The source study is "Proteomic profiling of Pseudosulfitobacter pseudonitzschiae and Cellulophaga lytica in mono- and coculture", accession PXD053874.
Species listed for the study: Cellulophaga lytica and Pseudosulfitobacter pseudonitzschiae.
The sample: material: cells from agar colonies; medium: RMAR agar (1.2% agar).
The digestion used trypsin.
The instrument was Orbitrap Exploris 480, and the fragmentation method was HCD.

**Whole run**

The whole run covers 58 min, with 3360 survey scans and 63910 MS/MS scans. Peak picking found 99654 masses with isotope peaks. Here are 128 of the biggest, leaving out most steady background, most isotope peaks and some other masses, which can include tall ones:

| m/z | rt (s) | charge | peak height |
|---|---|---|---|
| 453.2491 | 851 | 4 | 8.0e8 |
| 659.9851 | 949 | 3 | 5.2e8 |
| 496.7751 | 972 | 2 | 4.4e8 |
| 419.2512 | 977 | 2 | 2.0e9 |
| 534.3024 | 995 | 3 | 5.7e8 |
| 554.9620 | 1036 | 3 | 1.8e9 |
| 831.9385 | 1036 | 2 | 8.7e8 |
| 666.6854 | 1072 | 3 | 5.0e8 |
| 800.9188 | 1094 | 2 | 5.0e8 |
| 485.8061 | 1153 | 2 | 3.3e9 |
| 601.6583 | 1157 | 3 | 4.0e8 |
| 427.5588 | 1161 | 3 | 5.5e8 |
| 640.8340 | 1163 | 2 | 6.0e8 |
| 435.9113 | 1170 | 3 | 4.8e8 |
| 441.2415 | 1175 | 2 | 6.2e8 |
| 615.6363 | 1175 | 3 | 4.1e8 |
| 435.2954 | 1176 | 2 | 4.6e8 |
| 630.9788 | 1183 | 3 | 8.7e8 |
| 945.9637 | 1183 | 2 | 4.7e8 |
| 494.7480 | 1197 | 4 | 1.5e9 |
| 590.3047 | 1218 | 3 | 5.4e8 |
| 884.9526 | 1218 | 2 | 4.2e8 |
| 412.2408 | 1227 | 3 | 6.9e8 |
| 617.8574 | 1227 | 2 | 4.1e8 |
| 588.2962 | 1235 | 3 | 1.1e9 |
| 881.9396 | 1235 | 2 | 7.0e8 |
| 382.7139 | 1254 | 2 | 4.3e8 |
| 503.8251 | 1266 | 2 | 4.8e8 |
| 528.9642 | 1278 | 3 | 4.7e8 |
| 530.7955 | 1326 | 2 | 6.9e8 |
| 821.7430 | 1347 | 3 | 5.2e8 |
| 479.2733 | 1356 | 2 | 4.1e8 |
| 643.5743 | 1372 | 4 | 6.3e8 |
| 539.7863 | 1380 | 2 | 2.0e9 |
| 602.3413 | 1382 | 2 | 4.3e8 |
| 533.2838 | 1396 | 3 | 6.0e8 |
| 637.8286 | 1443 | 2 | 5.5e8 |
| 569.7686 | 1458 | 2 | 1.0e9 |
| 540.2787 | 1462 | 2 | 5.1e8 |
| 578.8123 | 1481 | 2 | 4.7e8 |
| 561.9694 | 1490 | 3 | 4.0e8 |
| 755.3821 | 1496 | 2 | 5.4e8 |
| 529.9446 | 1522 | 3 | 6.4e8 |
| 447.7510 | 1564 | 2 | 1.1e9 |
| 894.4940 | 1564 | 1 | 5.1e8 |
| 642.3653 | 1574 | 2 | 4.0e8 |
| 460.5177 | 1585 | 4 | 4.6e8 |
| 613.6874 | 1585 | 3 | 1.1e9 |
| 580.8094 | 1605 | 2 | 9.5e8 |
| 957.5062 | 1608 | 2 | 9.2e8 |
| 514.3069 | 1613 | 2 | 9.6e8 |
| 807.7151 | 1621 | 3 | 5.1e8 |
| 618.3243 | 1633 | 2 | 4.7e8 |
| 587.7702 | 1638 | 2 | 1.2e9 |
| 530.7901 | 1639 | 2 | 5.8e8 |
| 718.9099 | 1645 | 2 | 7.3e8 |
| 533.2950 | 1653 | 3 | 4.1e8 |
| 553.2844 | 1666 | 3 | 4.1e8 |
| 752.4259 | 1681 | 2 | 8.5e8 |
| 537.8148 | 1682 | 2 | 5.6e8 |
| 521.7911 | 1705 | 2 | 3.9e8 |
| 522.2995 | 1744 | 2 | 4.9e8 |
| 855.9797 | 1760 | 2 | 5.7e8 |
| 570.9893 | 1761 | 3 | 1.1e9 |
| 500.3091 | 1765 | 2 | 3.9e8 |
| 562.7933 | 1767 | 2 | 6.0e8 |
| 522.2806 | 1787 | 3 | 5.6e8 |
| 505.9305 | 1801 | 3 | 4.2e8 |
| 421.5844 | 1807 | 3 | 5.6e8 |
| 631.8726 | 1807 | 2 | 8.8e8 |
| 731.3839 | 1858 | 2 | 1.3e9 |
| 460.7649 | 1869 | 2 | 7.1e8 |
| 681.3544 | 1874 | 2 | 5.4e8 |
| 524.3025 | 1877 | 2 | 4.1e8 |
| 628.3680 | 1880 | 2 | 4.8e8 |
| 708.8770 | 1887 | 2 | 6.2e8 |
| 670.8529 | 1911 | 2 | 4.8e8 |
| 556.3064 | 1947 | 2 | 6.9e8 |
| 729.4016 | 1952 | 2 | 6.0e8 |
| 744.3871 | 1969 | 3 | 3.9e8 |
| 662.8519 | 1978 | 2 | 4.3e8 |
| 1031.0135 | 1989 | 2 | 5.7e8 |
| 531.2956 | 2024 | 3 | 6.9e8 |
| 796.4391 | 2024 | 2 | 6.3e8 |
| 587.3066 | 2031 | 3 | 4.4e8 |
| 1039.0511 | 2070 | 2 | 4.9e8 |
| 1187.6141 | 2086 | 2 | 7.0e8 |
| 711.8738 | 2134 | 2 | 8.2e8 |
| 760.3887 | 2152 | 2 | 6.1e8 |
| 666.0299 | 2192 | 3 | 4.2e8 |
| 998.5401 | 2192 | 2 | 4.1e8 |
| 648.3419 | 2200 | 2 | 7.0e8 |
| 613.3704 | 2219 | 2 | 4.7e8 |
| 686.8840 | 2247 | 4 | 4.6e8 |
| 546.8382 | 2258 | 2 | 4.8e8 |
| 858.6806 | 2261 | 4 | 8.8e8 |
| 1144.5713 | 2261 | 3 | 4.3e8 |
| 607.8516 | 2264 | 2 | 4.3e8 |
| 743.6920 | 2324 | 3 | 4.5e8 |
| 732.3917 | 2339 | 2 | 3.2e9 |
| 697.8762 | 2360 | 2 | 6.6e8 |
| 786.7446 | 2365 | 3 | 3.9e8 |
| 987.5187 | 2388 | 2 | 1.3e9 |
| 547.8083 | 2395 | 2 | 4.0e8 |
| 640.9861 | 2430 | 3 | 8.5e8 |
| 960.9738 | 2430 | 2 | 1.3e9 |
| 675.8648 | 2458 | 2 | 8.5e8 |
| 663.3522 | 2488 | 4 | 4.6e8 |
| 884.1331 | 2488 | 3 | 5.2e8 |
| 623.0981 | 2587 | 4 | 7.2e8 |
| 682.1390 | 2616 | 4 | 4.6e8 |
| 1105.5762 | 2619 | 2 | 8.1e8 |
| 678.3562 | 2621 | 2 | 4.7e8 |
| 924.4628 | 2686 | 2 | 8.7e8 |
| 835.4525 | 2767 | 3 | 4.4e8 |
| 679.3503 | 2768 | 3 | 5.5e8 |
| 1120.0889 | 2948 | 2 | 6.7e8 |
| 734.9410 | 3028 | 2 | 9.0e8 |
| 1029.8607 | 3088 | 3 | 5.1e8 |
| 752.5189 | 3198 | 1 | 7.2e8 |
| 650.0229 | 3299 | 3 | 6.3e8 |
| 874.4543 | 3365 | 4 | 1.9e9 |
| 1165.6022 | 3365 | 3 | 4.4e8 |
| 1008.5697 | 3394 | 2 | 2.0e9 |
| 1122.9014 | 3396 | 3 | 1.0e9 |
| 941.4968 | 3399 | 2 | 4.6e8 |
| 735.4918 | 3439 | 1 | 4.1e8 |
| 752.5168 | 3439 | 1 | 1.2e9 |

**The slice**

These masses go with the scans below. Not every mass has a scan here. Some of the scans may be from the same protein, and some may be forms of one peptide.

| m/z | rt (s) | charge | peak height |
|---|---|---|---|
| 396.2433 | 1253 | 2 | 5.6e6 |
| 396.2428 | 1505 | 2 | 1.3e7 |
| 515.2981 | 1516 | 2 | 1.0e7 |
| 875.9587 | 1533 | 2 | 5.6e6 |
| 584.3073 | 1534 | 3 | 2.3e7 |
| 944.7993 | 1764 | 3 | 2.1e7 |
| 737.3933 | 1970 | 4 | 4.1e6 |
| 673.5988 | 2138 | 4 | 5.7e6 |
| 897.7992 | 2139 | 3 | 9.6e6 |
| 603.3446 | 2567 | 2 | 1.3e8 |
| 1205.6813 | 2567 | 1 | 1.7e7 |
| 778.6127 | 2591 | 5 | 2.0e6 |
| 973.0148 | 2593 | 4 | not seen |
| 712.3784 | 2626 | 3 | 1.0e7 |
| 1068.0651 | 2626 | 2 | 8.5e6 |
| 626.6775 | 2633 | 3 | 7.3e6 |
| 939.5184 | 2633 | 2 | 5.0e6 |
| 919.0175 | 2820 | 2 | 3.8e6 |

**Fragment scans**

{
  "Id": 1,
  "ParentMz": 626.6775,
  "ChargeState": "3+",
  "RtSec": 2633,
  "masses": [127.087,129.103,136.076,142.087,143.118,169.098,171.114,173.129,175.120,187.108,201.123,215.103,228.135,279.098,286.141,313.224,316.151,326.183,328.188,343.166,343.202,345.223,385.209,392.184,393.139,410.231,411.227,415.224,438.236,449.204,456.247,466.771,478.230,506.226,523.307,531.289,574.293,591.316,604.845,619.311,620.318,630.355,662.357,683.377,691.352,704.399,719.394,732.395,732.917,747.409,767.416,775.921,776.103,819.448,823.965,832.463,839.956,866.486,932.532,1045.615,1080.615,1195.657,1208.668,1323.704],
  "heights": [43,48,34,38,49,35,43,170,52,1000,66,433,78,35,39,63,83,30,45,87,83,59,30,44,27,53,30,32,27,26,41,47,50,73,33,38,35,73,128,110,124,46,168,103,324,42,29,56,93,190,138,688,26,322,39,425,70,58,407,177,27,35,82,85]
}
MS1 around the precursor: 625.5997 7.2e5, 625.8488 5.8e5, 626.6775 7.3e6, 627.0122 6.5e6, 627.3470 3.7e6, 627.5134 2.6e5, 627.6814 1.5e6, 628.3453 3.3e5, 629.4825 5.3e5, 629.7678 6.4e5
Ions assigned: [(136.08, "imm(Y)"), (143.12, "int. LG-CO"), (169.10, "int. PA"), (171.11, "int. LG"), (175.12, "y1"), (187.11, "a2"), (215.10, "b2"), (228.14, "int. LGG"), (279.10, "int. DY"), (286.14, "int. GID"), (313.22, "int. LKA"), (326.18, "y3-NH3"), (328.19, "b3"), (385.21, "b4"), (392.18, "int. IDY"), (410.23, "y7++"), (449.20, "int. GIDY"), (466.77, "y8++"), (523.31, "y9++"), (604.85, "y10++"), (620.32, "y5"), (662.36, "y11++"), (691.35, "y6"), (747.41, "y13++"), (767.42, "y14-NH3++"), (775.92, "y14++"), (819.45, "y7"), (832.46, "y15++"), (932.53, "y8"), (1045.62, "y9"), (1208.67, "y10"), (1323.70, "y11")]
Peptide call: DVLGGIDYILKANYPAR
Estimated confidence: almost certain, 99%
Source protein: Alkyl hydroperoxide reductase/ Thiol specific antioxidant/ Mal allergen (Celly_2836, F0RBK3)

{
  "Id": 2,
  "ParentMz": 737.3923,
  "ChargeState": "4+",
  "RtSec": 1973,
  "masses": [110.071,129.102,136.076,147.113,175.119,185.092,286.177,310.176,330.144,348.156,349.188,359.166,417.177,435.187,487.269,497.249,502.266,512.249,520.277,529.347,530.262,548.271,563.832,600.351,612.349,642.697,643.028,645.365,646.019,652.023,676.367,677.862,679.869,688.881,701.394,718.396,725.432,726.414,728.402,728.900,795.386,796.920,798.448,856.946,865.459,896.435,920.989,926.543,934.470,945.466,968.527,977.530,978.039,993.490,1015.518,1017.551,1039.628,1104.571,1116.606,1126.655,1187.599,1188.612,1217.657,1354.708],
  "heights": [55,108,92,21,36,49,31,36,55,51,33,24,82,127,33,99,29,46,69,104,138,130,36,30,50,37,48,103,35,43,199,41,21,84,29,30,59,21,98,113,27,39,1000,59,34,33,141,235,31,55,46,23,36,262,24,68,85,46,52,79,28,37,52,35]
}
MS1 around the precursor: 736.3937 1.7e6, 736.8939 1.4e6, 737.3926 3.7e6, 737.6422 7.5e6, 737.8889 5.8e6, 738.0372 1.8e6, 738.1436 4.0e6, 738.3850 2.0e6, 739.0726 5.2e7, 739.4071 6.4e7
Ions assigned: [(110.07, "imm(H)"), (129.10, "y1-H2O"), (136.08, "imm(Y)"), (147.11, "y1"), (310.18, "y2"), (487.27, "int. PFNK"), (497.25, "y8++"), (600.35, "int. PFNKI"), (612.35, "b5"), (652.02, "b16+++"), (677.86, "b11++"), (725.43, "b6"), (795.39, "y6"), (796.92, "y13++"), (856.95, "b14++"), (865.46, "y14++"), (896.44, "y7"), (920.99, "b15++"), (968.53, "b16-H2O++"), (977.53, "b16++"), (978.04, "b16++ M+1"), (993.49, "y8"), (1017.55, "b17-NH3++"), (1104.57, "b9"), (1217.66, "b10"), (1354.71, "b11")]
Peptide call: VRELNIYSEIHPFNKIPTNLEEYK
Estimated confidence: almost certain, 99%
Source protein: GMP synthase [glutamine-hydrolyzing] (guaA, F0RH22)

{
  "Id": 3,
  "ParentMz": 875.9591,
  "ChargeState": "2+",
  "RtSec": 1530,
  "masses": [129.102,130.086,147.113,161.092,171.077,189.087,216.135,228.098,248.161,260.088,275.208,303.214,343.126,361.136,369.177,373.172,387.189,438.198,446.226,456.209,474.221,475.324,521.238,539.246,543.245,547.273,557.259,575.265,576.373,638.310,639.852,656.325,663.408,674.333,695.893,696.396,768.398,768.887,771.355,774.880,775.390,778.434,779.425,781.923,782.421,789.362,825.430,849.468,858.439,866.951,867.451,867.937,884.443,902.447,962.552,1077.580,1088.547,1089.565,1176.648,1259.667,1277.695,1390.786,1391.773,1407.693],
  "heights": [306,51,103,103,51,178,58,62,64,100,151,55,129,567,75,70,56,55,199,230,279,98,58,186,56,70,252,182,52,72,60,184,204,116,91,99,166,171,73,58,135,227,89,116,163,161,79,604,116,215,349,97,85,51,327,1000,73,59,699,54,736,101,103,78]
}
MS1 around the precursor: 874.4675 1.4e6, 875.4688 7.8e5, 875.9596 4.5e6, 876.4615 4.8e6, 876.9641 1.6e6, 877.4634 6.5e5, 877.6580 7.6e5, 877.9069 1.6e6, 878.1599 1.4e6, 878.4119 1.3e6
Ions assigned: [(129.10, "y1-H2O"), (130.09, "y1-NH3"), (147.11, "y1"), (161.09, "a2"), (171.08, "b2-H2O"), (189.09, "b2"), (228.10, "b3-H2O"), (260.09, "int. SGD"), (275.21, "y2"), (343.13, "b4-H2O"), (361.14, "b4"), (373.17, "int. SGDL"), (387.19, "int. GDLT"), (446.23, "a5"), (456.21, "b5-H2O"), (474.22, "b5"), (475.32, "y4"), (547.27, "a6"), (557.26, "b6-H2O"), (575.27, "b6"), (576.37, "y5"), (656.33, "b7-H2O"), (663.41, "y6"), (674.33, "b7"), (695.89, "y13++"), (696.40, "y13++ M+1"), (771.36, "b8-H2O"), (778.43, "y7"), (781.92, "y15++"), (782.42, "y15++ M+1"), (789.36, "b8"), (825.43, "y16++"), (849.47, "y8"), (866.95, "p-H2O++"), (867.45, "p-NH3++"), (884.44, "b9-H2O"), (902.45, "b9"), (962.55, "y9"), (1077.58, "y10"), (1176.65, "y11"), (1277.70, "y12"), (1390.79, "y13")]
Peptide call: TSGDLTVDIADSTSIKK
Estimated confidence: almost certain, 99%
Source protein: dTDP-4-dehydrorhamnose reductase (Celly_0383, F0RI92)

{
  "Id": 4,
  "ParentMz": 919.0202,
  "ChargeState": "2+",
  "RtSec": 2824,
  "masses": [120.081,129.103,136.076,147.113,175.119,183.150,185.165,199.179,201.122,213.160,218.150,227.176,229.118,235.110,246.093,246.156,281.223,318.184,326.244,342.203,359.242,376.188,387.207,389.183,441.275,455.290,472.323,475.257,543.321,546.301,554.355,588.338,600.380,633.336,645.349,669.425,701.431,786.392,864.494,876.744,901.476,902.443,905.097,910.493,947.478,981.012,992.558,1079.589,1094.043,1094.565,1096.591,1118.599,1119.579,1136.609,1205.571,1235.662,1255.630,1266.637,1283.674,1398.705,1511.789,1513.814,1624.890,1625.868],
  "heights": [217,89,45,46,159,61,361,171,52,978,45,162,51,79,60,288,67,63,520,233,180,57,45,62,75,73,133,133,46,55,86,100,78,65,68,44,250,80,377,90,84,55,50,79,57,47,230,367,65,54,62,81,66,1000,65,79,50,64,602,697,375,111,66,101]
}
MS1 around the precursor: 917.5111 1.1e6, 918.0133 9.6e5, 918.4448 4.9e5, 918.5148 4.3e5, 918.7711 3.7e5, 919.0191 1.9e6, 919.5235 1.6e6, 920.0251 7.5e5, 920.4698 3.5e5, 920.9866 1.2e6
Ions assigned: [(120.08, "imm(F)"), (136.08, "imm(Y)"), (175.12, "y1"), (185.17, "a2"), (199.18, "int. LI-CO"), (201.12, "int. LD-CO"), (213.16, "b2"), (227.18, "int. LI"), (229.12, "int. LD"), (246.16, "y2"), (326.24, "b3"), (342.20, "int. ILD"), (359.24, "y3"), (376.19, "int. LDF"), (455.29, "int. LILD"), (472.32, "y4"), (554.36, "b5"), (600.38, "y5"), (633.34, "y11-H2O++"), (701.43, "b6"), (864.49, "y7"), (910.49, "p-NH3++"), (992.56, "y8"), (1079.59, "y9"), (1118.60, "b10-H2O"), (1119.58, "b10-NH3"), (1136.61, "b10"), (1266.64, "y11-NH3"), (1283.67, "y11"), (1398.71, "y12"), (1511.79, "y13")]
Peptide call: VLILDFGSQYTQLIAR
Estimated confidence: almost certain, 99%
Source protein: GMP synthase [glutamine-hydrolyzing] (guaA, F0RH22)

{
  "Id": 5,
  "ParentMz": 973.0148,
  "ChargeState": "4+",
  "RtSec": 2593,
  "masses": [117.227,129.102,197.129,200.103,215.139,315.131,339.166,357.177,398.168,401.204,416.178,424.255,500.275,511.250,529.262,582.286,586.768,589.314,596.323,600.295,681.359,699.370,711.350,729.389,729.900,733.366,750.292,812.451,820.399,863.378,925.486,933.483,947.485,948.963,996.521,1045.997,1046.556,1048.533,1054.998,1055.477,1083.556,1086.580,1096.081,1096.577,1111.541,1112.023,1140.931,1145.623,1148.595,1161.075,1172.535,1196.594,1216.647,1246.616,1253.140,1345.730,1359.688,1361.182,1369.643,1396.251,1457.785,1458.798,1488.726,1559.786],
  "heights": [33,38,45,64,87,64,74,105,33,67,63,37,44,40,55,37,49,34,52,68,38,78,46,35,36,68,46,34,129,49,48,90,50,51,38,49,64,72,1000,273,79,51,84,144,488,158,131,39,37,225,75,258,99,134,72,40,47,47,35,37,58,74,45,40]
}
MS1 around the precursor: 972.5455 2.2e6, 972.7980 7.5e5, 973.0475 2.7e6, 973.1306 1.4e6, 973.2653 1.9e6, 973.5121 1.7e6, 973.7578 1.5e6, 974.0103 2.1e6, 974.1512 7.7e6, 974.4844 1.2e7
Ions assigned: [(215.14, "a2"), (339.17, "b3-H2O"), (357.18, "b3"), (589.31, "y5"), (733.37, "y7"), (820.40, "y8"), (933.48, "y9"), (1046.56, "y10"), (1096.08, "y20++"), (1096.58, "y20++ M+1"), (1145.62, "y11"), (1196.59, "b10"), (1216.65, "y22++")]
Peptide call: ELNIYSEIHPFNKIPTNLEEYKAVILSGSPMSVR
Estimated confidence: highly likely, 90%
Source protein: GMP synthase [glutamine-hydrolyzing] (guaA, F0RH22)

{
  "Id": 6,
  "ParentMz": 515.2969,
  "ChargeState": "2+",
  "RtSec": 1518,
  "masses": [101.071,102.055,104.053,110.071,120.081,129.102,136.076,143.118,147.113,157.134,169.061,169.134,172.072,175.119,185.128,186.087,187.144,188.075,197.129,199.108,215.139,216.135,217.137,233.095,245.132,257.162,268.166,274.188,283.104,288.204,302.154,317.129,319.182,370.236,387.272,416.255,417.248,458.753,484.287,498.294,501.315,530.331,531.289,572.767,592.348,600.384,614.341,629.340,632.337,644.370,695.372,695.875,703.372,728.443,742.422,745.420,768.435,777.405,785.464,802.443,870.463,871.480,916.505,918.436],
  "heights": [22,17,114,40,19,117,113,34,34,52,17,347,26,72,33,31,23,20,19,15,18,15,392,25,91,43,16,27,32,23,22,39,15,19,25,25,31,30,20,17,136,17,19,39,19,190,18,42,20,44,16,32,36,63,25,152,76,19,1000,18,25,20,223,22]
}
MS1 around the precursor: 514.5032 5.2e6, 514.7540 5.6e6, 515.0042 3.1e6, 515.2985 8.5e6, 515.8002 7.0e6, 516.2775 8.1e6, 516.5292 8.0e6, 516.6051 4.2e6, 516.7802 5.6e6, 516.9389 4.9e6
Ions assigned: [(101.07, "imm(Q)"), (104.05, "imm(M)"), (175.12, "y1"), (186.09, "int. GQ"), (217.14, "a2"), (245.13, "b2"), (257.16, "y2-NH3"), (274.19, "y2"), (302.15, "b3"), (317.13, "int. MGQ"), (387.27, "y3"), (458.75, "y8++"), (484.29, "y4-NH3"), (501.32, "y4"), (600.38, "y5"), (728.44, "y6"), (768.44, "y7-NH3"), (785.46, "y7"), (916.51, "y8")]
Peptide call: LMGQVNLVR
Estimated confidence: almost certain, 99%
Source protein: dTDP-4-dehydrorhamnose reductase (Celly_0383, F0RI92)

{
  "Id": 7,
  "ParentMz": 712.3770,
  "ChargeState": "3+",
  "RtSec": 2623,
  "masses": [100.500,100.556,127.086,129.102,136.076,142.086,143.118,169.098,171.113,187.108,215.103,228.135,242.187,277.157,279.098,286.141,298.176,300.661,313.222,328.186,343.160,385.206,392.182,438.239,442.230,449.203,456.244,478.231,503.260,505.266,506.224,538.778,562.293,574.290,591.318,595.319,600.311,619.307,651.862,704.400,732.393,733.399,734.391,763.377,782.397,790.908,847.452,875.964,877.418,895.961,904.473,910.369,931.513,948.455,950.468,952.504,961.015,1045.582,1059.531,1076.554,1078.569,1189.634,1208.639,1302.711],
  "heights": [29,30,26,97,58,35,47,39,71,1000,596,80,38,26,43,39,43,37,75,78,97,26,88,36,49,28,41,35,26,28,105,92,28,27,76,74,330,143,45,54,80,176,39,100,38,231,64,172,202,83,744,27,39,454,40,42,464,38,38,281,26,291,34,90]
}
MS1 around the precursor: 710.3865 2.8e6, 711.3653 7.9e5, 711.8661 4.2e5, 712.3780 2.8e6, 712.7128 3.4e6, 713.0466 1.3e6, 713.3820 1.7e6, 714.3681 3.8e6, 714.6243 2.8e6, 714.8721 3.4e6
Compared with scan 1, the neutral mass is about 257.10 Da heavier. The peaks in common include scan 1's b2, b3 and b4. Shifted by that mass, divided by the ion's charge: that scan's y5 to 877.42 (y8 here), y6 to 948.46 (y9 here), y7 to 1076.55 (y10 here), y7++ to 538.78 (y10++ here), y8 to 1189.63 (y11 here).
Ions assigned: [(136.08, "imm(Y)"), (143.12, "int. LG-CO"), (169.10, "int. PA"), (171.11, "int. LG"), (187.11, "a2"), (215.10, "b2"), (228.14, "int. LGG"), (242.19, "int. LK"), (277.16, "int. YI"), (279.10, "int. DY"), (286.14, "int. GID"), (300.66, "y6++"), (313.22, "int. LKA"), (328.19, "b3"), (343.16, "int. GGID"), (385.21, "b4"), (392.18, "int. IDY"), (442.23, "b5"), (449.20, "int. GIDY"), (503.26, "y5"), (505.27, "int. IDYI"), (538.78, "y10++"), (595.32, "y11++"), (600.31, "y6"), (651.86, "y12++"), (733.40, "y13++"), (763.38, "y7"), (782.40, "y14-NH3++"), (790.91, "y14++"), (847.45, "y15++"), (875.96, "y16++"), (877.42, "y8"), (895.96, "y17-NH3++"), (904.47, "y17++"), (948.46, "y9"), (952.50, "y18-NH3++"), (961.02, "y18++"), (1059.53, "y10-NH3"), (1076.55, "y10"), (1189.63, "y11"), (1302.71, "y12")]
Peptide call: DVLGGIDYILKANYPARGEA
Estimated confidence: almost certain, 99%
Source protein: Alkyl hydroperoxide reductase/ Thiol specific antioxidant/ Mal allergen (Celly_2836, F0RBK3)

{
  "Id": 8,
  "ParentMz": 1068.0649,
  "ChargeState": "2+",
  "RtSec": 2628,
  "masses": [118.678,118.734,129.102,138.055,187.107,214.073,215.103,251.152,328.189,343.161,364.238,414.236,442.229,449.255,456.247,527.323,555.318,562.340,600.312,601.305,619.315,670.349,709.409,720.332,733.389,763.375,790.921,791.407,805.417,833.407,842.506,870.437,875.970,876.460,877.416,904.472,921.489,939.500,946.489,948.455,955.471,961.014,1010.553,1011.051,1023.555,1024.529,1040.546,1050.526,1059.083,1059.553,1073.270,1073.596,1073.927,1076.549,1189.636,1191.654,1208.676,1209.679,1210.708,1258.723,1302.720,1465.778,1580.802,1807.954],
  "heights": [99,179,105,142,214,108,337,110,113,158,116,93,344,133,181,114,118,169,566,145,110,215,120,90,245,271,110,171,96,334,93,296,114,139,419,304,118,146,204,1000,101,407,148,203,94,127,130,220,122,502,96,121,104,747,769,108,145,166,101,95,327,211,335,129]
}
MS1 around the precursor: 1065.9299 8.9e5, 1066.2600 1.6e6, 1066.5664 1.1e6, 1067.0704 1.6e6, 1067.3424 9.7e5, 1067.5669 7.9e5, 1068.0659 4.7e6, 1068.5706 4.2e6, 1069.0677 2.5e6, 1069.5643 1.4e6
The same neutral mass as scan 7, in a different charge state and at about the same time. Shared peaks include scan 7's y10, y11, y12, y13++, y14++, y16++, y17++ and y18++.
Ions assigned: [(187.11, "a2"), (215.10, "b2"), (328.19, "b3"), (343.16, "int. GGID"), (414.24, "a5"), (442.23, "b5"), (527.32, "a6"), (555.32, "b6"), (600.31, "y6"), (670.35, "b7"), (733.39, "y13++"), (763.38, "y7"), (790.92, "y14++"), (833.41, "b8"), (875.97, "y16++"), (877.42, "y8"), (904.47, "y17++"), (921.49, "b17-H2O++"), (946.49, "b9"), (948.46, "y9"), (961.01, "y18++"), (1010.55, "y19++"), (1011.05, "y19++ M+1"), (1023.56, "b19++"), (1059.55, "b10"), (1076.55, "y10"), (1189.64, "y11"), (1258.72, "b12"), (1302.72, "y12"), (1465.78, "y13"), (1580.80, "y14"), (1807.95, "y17")]
Peptide call: DVLGGIDYILKANYPARGEA
Estimated confidence: almost certain, 99%
Source protein: Alkyl hydroperoxide reductase/ Thiol specific antioxidant/ Mal allergen (Celly_2836, F0RBK3)

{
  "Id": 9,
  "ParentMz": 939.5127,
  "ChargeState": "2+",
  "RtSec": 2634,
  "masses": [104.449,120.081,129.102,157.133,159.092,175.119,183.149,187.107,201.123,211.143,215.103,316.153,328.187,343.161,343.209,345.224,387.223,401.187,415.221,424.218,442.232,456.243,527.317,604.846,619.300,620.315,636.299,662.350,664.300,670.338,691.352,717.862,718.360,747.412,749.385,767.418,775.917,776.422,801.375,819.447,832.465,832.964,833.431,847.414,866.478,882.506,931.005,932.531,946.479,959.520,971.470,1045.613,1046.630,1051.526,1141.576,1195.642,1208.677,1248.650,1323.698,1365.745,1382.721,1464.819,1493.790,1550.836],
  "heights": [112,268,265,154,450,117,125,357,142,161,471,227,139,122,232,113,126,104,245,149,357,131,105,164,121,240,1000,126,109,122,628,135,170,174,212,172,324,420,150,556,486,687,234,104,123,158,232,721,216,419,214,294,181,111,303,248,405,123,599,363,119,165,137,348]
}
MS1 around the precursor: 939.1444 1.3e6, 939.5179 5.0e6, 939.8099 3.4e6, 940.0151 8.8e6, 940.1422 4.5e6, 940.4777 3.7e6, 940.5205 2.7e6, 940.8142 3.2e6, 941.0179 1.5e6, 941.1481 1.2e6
Same neutral mass as scan 1, at another charge and at about the same time. The peaks in common include scan 1's y9, y10, y10++, y11, y11++, y13++, y14++ and y15++.
Ions assigned: [(175.12, "y1"), (187.11, "a2"), (215.10, "b2"), (328.19, "b3"), (343.16, "int. GGID"), (343.21, "y3"), (424.22, "b5-H2O"), (442.23, "b5"), (604.85, "y10++"), (620.32, "y5"), (662.35, "y11++"), (670.34, "b7"), (691.35, "y6"), (747.41, "y13++"), (767.42, "y14-NH3++"), (775.92, "y14++"), (776.42, "y14++ M+1"), (819.45, "y7"), (832.47, "y15++"), (832.96, "y15++ M+1"), (931.01, "p-NH3++"), (932.53, "y8"), (946.48, "b9"), (1045.61, "y9"), (1208.68, "y10"), (1323.70, "y11"), (1493.79, "y13"), (1550.84, "y14")]
Peptide call: DVLGGIDYILKANYPAR
Estimated confidence: almost certain, 99%
Source protein: Alkyl hydroperoxide reductase/ Thiol specific antioxidant/ Mal allergen (Celly_2836, F0RBK3)
Likely interfering peptide: AIEGFKQYNITWFEEPIIPDNYK/3 at m/z 939.14, with y5 636.30, y6 749.39, y8 959.52, b9 1051.53

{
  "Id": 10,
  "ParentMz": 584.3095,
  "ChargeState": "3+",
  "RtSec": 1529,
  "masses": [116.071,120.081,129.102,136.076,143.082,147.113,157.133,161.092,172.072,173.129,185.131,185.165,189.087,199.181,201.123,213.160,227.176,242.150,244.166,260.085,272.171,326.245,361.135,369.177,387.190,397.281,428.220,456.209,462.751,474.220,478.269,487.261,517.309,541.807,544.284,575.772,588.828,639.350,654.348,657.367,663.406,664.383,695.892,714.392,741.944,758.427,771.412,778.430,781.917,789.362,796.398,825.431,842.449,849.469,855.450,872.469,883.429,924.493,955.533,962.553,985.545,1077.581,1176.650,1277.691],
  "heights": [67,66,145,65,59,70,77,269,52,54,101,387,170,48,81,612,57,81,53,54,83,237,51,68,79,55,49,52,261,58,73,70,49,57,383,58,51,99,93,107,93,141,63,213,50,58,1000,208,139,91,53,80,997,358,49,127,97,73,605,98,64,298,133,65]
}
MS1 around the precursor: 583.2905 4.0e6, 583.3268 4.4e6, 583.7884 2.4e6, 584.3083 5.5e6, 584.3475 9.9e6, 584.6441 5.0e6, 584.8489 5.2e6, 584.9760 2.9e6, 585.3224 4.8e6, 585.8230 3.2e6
Same neutral mass as scan 3, in a different charge state and at about the same time. Shared peaks include that scan's y8, y9, y10, y11, y12, y13++, y15++ and y16++.
Ions assigned: [(129.10, "y1-H2O"), (147.11, "y1"), (161.09, "a2"), (189.09, "b2"), (260.09, "int. SGD"), (361.14, "b4"), (387.19, "int. GDLT"), (456.21, "b5-H2O"), (474.22, "b5"), (588.83, "y11++"), (639.35, "y12++"), (663.41, "y6"), (695.89, "y13++"), (778.43, "y7"), (781.92, "y15++"), (789.36, "b8"), (825.43, "y16++"), (849.47, "y8"), (962.55, "y9"), (1077.58, "y10"), (1176.65, "y11"), (1277.69, "y12")]
Peptide call: TSGDLTVDIADSTSIKK
Estimated confidence: almost certain, 99%
Source protein: dTDP-4-dehydrorhamnose reductase (Celly_0383, F0RI92)

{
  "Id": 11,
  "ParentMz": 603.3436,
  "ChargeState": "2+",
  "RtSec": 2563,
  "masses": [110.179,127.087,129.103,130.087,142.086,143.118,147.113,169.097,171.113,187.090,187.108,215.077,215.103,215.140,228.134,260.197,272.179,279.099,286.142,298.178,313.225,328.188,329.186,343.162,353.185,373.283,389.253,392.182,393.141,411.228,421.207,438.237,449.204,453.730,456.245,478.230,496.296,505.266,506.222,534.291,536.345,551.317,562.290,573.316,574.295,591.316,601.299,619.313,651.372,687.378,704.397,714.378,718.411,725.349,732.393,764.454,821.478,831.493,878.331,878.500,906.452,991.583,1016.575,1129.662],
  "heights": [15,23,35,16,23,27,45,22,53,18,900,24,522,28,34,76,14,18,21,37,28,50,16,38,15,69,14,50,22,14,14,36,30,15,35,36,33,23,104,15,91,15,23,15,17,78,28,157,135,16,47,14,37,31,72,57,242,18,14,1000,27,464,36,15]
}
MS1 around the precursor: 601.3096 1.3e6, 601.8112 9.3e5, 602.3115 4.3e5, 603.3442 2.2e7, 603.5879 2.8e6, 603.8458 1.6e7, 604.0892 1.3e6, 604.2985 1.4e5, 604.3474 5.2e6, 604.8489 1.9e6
Relative to scan 1, the neutral mass is about 672.34 Da lighter. Shared peaks include scan 1's b2 and b3. Moved by the same mass, divided by the ion's charge: scan 1's y7 to 147.11 (y1 here), y8 to 260.20 (y2 here), y9 to 373.28 (y3 here), y11 to 651.37 (y5 here), y15++ to 496.30 (y9++ here).
Ions assigned: [(129.10, "y1-H2O"), (130.09, "y1-NH3"), (143.12, "int. LG-CO"), (147.11, "y1"), (171.11, "int. LG"), (187.11, "a2"), (215.10, "b2"), (228.13, "int. LGG"), (260.20, "y2"), (279.10, "int. DY"), (286.14, "int. GID"), (328.19, "b3"), (343.16, "int. GGID"), (373.28, "y3"), (392.18, "int. IDY"), (449.20, "int. GIDY"), (496.30, "y9++"), (505.27, "int. IDYI"), (536.35, "y4"), (651.37, "y5"), (764.45, "y6"), (821.48, "y7"), (878.50, "y8"), (991.58, "y9")]
Peptide call: DVLGGIDYILK
Estimated confidence: almost certain, 99%
Source protein: Alkyl hydroperoxide reductase/ Thiol specific antioxidant/ Mal allergen (Celly_2836, F0RBK3)
Likely interfering peptide: ELQDKEPLTNLLNALVTENKK/4 at m/z 603.34, with y3 389.25, y6 718.41, y7 831.49, y9 1016.58, y10 1129.66

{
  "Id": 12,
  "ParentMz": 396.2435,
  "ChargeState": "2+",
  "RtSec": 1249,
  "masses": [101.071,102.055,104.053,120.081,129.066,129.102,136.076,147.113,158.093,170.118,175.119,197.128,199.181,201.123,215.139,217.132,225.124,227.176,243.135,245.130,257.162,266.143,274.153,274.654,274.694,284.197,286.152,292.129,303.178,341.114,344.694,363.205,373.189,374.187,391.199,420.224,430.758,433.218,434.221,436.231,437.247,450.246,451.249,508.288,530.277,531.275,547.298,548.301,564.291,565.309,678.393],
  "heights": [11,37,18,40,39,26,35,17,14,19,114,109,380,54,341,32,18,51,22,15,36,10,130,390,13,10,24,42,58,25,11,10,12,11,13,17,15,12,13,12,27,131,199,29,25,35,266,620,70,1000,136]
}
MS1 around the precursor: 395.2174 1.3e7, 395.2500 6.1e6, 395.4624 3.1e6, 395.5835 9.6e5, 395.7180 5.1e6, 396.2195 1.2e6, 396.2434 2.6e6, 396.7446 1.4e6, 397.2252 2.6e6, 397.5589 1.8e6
Ions assigned: [(136.08, "imm(Y)"), (158.09, "y1-NH3"), (175.12, "y1"), (199.18, "a2"), (227.18, "b2"), (257.16, "y2-NH3"), (284.20, "b3"), (292.13, "int. GAY"), (391.20, "int. GAYV"), (420.22, "y3-NH3"), (437.25, "y3"), (508.29, "y4"), (565.31, "y5"), (678.39, "y6")]
Peptide call: LIGAYVR
Estimated confidence: almost certain, 99%
Source protein: dTDP-4-dehydrorhamnose reductase (Celly_0383, F0RI92)

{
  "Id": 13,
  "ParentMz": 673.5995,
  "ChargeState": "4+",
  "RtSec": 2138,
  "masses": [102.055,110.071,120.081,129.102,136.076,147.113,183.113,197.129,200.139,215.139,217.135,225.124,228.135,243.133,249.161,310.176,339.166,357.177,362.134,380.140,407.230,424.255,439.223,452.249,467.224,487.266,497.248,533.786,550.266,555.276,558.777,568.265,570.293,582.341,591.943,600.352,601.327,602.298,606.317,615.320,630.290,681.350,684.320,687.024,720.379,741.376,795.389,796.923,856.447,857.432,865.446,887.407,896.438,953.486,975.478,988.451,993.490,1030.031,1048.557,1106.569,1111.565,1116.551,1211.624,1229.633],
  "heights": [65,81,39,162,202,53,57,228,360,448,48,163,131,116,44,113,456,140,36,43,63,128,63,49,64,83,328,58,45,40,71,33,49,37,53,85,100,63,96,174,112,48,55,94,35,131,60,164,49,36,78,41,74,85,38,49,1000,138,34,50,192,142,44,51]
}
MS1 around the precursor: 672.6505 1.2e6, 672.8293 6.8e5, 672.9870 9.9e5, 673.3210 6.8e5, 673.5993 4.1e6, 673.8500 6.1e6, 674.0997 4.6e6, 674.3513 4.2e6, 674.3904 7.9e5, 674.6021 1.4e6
Against scan 2, this peptide measures about 255.17 Da lighter. Shared peaks include scan 2's y1, y2, y6, y7, y8, y8++, y13++ and y14++. Shifted by that mass, divided by the ion's charge: that scan's b5 to 357.18 (b3 here), b11++ to 550.27 (b9++ here).
Ions assigned: [(102.06, "a1"), (110.07, "imm(H)"), (120.08, "imm(F)"), (129.10, "y1-H2O"), (136.08, "imm(Y)"), (147.11, "y1"), (200.14, "int. LN-CO"), (215.14, "a2"), (225.12, "b2-H2O"), (228.14, "int. LN"), (243.13, "b2"), (310.18, "y2"), (339.17, "b3-H2O"), (357.18, "b3"), (439.22, "y3"), (452.25, "b4-H2O"), (467.22, "int. SEIH"), (487.27, "int. PFNK"), (497.25, "y8++"), (550.27, "b9++"), (555.28, "int. PTNLE"), (568.27, "y4"), (600.35, "int. PFNKI"), (615.32, "b5-H2O"), (681.35, "y5"), (684.32, "int. PTNLEE"), (687.02, "y17+++"), (741.38, "y18+++"), (795.39, "y6"), (796.92, "y13++"), (856.45, "y14-H2O++"), (865.45, "y14++"), (896.44, "y7"), (975.48, "y8-H2O"), (993.49, "y8"), (1030.03, "y17++"), (1106.57, "y9"), (1111.57, "y18++")]
Peptide call: ELNIYSEIHPFNKIPTNLEEYK
Estimated confidence: almost certain, 99%
Source protein: GMP synthase [glutamine-hydrolyzing] (guaA, F0RH22)

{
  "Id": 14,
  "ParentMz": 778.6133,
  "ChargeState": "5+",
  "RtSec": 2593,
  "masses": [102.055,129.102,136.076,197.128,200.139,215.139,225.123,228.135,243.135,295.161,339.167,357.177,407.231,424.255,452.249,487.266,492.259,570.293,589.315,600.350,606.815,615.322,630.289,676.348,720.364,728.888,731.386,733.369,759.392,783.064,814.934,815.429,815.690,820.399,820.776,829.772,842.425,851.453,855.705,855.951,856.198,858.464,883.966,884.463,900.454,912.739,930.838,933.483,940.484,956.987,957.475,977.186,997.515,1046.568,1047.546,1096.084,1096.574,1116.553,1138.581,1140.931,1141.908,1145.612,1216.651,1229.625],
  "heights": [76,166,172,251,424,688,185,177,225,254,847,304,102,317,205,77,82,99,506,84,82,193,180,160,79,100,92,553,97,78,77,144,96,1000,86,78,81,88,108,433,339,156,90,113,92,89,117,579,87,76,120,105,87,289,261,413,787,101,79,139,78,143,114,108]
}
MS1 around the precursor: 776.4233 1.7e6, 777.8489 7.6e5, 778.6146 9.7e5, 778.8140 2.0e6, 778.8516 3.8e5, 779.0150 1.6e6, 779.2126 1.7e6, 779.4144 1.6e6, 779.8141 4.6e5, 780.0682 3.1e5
Same neutral mass as scan 5, in a different charge state and at about the same time. Shared peaks include that scan's b3, y5, y7, y8, y9, y10 and y20++.
Ions assigned: [(102.06, "a1"), (136.08, "imm(Y)"), (200.14, "int. KA"), (215.14, "a2"), (225.12, "b2-H2O"), (228.14, "int. LN"), (243.14, "b2"), (295.16, "y5++"), (339.17, "b3-H2O"), (357.18, "b3"), (452.25, "b4-H2O"), (487.27, "int. PFNK"), (492.26, "y4"), (589.32, "y5"), (600.35, "int. PFNKI"), (615.32, "b5-H2O"), (676.35, "y6"), (720.36, "b6"), (733.37, "y7"), (820.40, "y8"), (930.84, "y25+++"), (933.48, "y9"), (940.48, "b16-NH3++"), (997.52, "b17-NH3++"), (1046.57, "y10"), (1047.55, "y19++"), (1096.08, "y20++")]
Peptide call: ELNIYSEIHPFNKIPTNLEEYKAVILSGSPMSVR
Estimated confidence: highly likely, 90%
Source protein: GMP synthase [glutamine-hydrolyzing] (guaA, F0RH22)

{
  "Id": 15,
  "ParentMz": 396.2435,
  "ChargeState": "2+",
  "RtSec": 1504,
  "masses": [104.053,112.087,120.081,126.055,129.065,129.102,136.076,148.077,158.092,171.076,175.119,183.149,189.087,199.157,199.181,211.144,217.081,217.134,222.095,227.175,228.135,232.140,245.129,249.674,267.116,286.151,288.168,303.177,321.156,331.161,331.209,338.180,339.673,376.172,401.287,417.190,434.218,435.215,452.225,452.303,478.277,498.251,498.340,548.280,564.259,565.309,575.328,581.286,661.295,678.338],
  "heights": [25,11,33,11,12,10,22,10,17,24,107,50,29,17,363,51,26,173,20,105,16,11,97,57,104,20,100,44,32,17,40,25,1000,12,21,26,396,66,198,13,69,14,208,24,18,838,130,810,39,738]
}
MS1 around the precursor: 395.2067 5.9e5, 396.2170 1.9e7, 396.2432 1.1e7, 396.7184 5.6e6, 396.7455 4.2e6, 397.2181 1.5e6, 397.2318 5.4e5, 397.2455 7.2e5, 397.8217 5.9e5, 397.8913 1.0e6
Ions assigned: none made
Peptide call: unassigned

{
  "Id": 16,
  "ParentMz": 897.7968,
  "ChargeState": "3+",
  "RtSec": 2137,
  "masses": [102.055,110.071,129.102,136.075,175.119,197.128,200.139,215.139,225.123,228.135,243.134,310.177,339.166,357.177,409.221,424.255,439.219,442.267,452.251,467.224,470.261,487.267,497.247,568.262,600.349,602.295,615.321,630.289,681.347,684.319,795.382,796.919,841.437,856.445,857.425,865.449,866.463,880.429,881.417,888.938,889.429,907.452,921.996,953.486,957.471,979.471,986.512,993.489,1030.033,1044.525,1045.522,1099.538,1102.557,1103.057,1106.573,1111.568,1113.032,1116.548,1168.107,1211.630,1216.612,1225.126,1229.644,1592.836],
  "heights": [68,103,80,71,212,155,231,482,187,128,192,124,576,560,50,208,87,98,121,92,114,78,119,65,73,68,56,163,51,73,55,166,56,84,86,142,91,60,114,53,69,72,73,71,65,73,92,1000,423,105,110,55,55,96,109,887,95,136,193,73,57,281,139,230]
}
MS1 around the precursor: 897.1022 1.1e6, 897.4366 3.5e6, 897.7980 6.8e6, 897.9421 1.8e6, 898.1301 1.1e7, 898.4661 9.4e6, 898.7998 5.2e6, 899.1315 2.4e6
The same neutral mass as scan 13, in a different charge state and at about the same time. The peaks in common include that scan's y6, y8, y8++, y9, y13++, y14++, y17++ and y18++.
Ions assigned: [(102.06, "a1"), (110.07, "imm(H)"), (129.10, "y1-H2O"), (136.08, "imm(Y)"), (200.14, "int. LN-CO"), (215.14, "a2"), (225.12, "b2-H2O"), (228.14, "int. LN"), (243.13, "b2"), (310.18, "y2"), (339.17, "b3-H2O"), (357.18, "b3"), (439.22, "y3"), (442.27, "a4"), (452.25, "b4-H2O"), (467.22, "int. SEIH"), (470.26, "b4"), (487.27, "int. PFNK"), (497.25, "y8++"), (568.26, "y4"), (600.35, "int. PFNKI"), (681.35, "y5"), (684.32, "int. PTNLEE"), (795.38, "y6"), (796.92, "y13++"), (841.44, "b14-NH3++"), (856.45, "y14-H2O++"), (865.45, "y14++"), (922.00, "y15++"), (986.51, "y16++"), (993.49, "y8"), (1030.03, "y17++"), (1099.54, "b9"), (1102.56, "y18-H2O++"), (1103.06, "y18-NH3++"), (1106.57, "y9"), (1111.57, "y18++"), (1168.11, "y19++"), (1216.61, "y20-NH3++"), (1225.13, "y20++"), (1592.84, "y13")]
Peptide call: ELNIYSEIHPFNKIPTNLEEYK
Estimated confidence: almost certain, 99%
Source protein: GMP synthase [glutamine-hydrolyzing] (guaA, F0RH22)

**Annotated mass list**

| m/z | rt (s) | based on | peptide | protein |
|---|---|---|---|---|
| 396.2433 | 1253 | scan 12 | LIGAYVR | dTDP-4-dehydrorhamnose reductase (F0RI92) |
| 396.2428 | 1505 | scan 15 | not assigned | - |
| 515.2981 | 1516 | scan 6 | LMGQVNLVR | dTDP-4-dehydrorhamnose reductase (F0RI92) |
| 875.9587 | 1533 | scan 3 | TSGDLTVDIADSTSIKK | dTDP-4-dehydrorhamnose reductase (F0RI92) |
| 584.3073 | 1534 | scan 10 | TSGDLTVDIADSTSIKK | dTDP-4-dehydrorhamnose reductase (F0RI92) |
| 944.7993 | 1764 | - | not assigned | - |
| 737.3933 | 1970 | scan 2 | VRELNIYSEIHPFNKIPTNLEEYK | guaA |
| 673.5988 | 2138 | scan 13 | ELNIYSEIHPFNKIPTNLEEYK | guaA |
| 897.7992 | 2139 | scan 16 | ELNIYSEIHPFNKIPTNLEEYK | guaA |
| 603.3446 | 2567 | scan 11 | DVLGGIDYILK | Alkyl hydroperoxide reductase/ Thiol specific antioxidant/ Mal allergen (F0RBK3) |
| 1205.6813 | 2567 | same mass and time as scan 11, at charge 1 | DVLGGIDYILK | Alkyl hydroperoxide reductase/ Thiol specific antioxidant/ Mal allergen (F0RBK3) |
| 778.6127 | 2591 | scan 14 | ELNIYSEIHPFNKIPTNLEEYKAVILSGSPMSVR | guaA |
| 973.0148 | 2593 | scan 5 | ELNIYSEIHPFNKIPTNLEEYKAVILSGSPMSVR | guaA |
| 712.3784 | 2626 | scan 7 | DVLGGIDYILKANYPARGEA | Alkyl hydroperoxide reductase/ Thiol specific antioxidant/ Mal allergen (F0RBK3) |
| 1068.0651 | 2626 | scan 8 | DVLGGIDYILKANYPARGEA | Alkyl hydroperoxide reductase/ Thiol specific antioxidant/ Mal allergen (F0RBK3) |
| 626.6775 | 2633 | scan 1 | DVLGGIDYILKANYPAR | Alkyl hydroperoxide reductase/ Thiol specific antioxidant/ Mal allergen (F0RBK3) |
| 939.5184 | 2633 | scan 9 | DVLGGIDYILKANYPAR | Alkyl hydroperoxide reductase/ Thiol specific antioxidant/ Mal allergen (F0RBK3) |
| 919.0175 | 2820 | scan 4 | VLILDFGSQYTQLIAR | guaA |

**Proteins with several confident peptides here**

- Scans 1, 7, 8, 9 and 11: 3 peptides of Alkyl hydroperoxide reductase/ Thiol specific antioxidant/ Mal allergen (Celly_2836, F0RBK3). These scans cover residues 149-168 of its 168 residues.
- Scans 2, 4, 5, 13, 14 and 16: 4 peptides of GMP synthase [glutamine-hydrolyzing] (guaA, F0RH22). These scans cover residues 6-21 and 23-58 of its 511 residues.
- Scans 3, 6, 10 and 12: 3 peptides of dTDP-4-dehydrorhamnose reductase (Celly_0383, F0RI92). These scans cover residues 32-48, 87-95 and 179-185 of its 200 residues.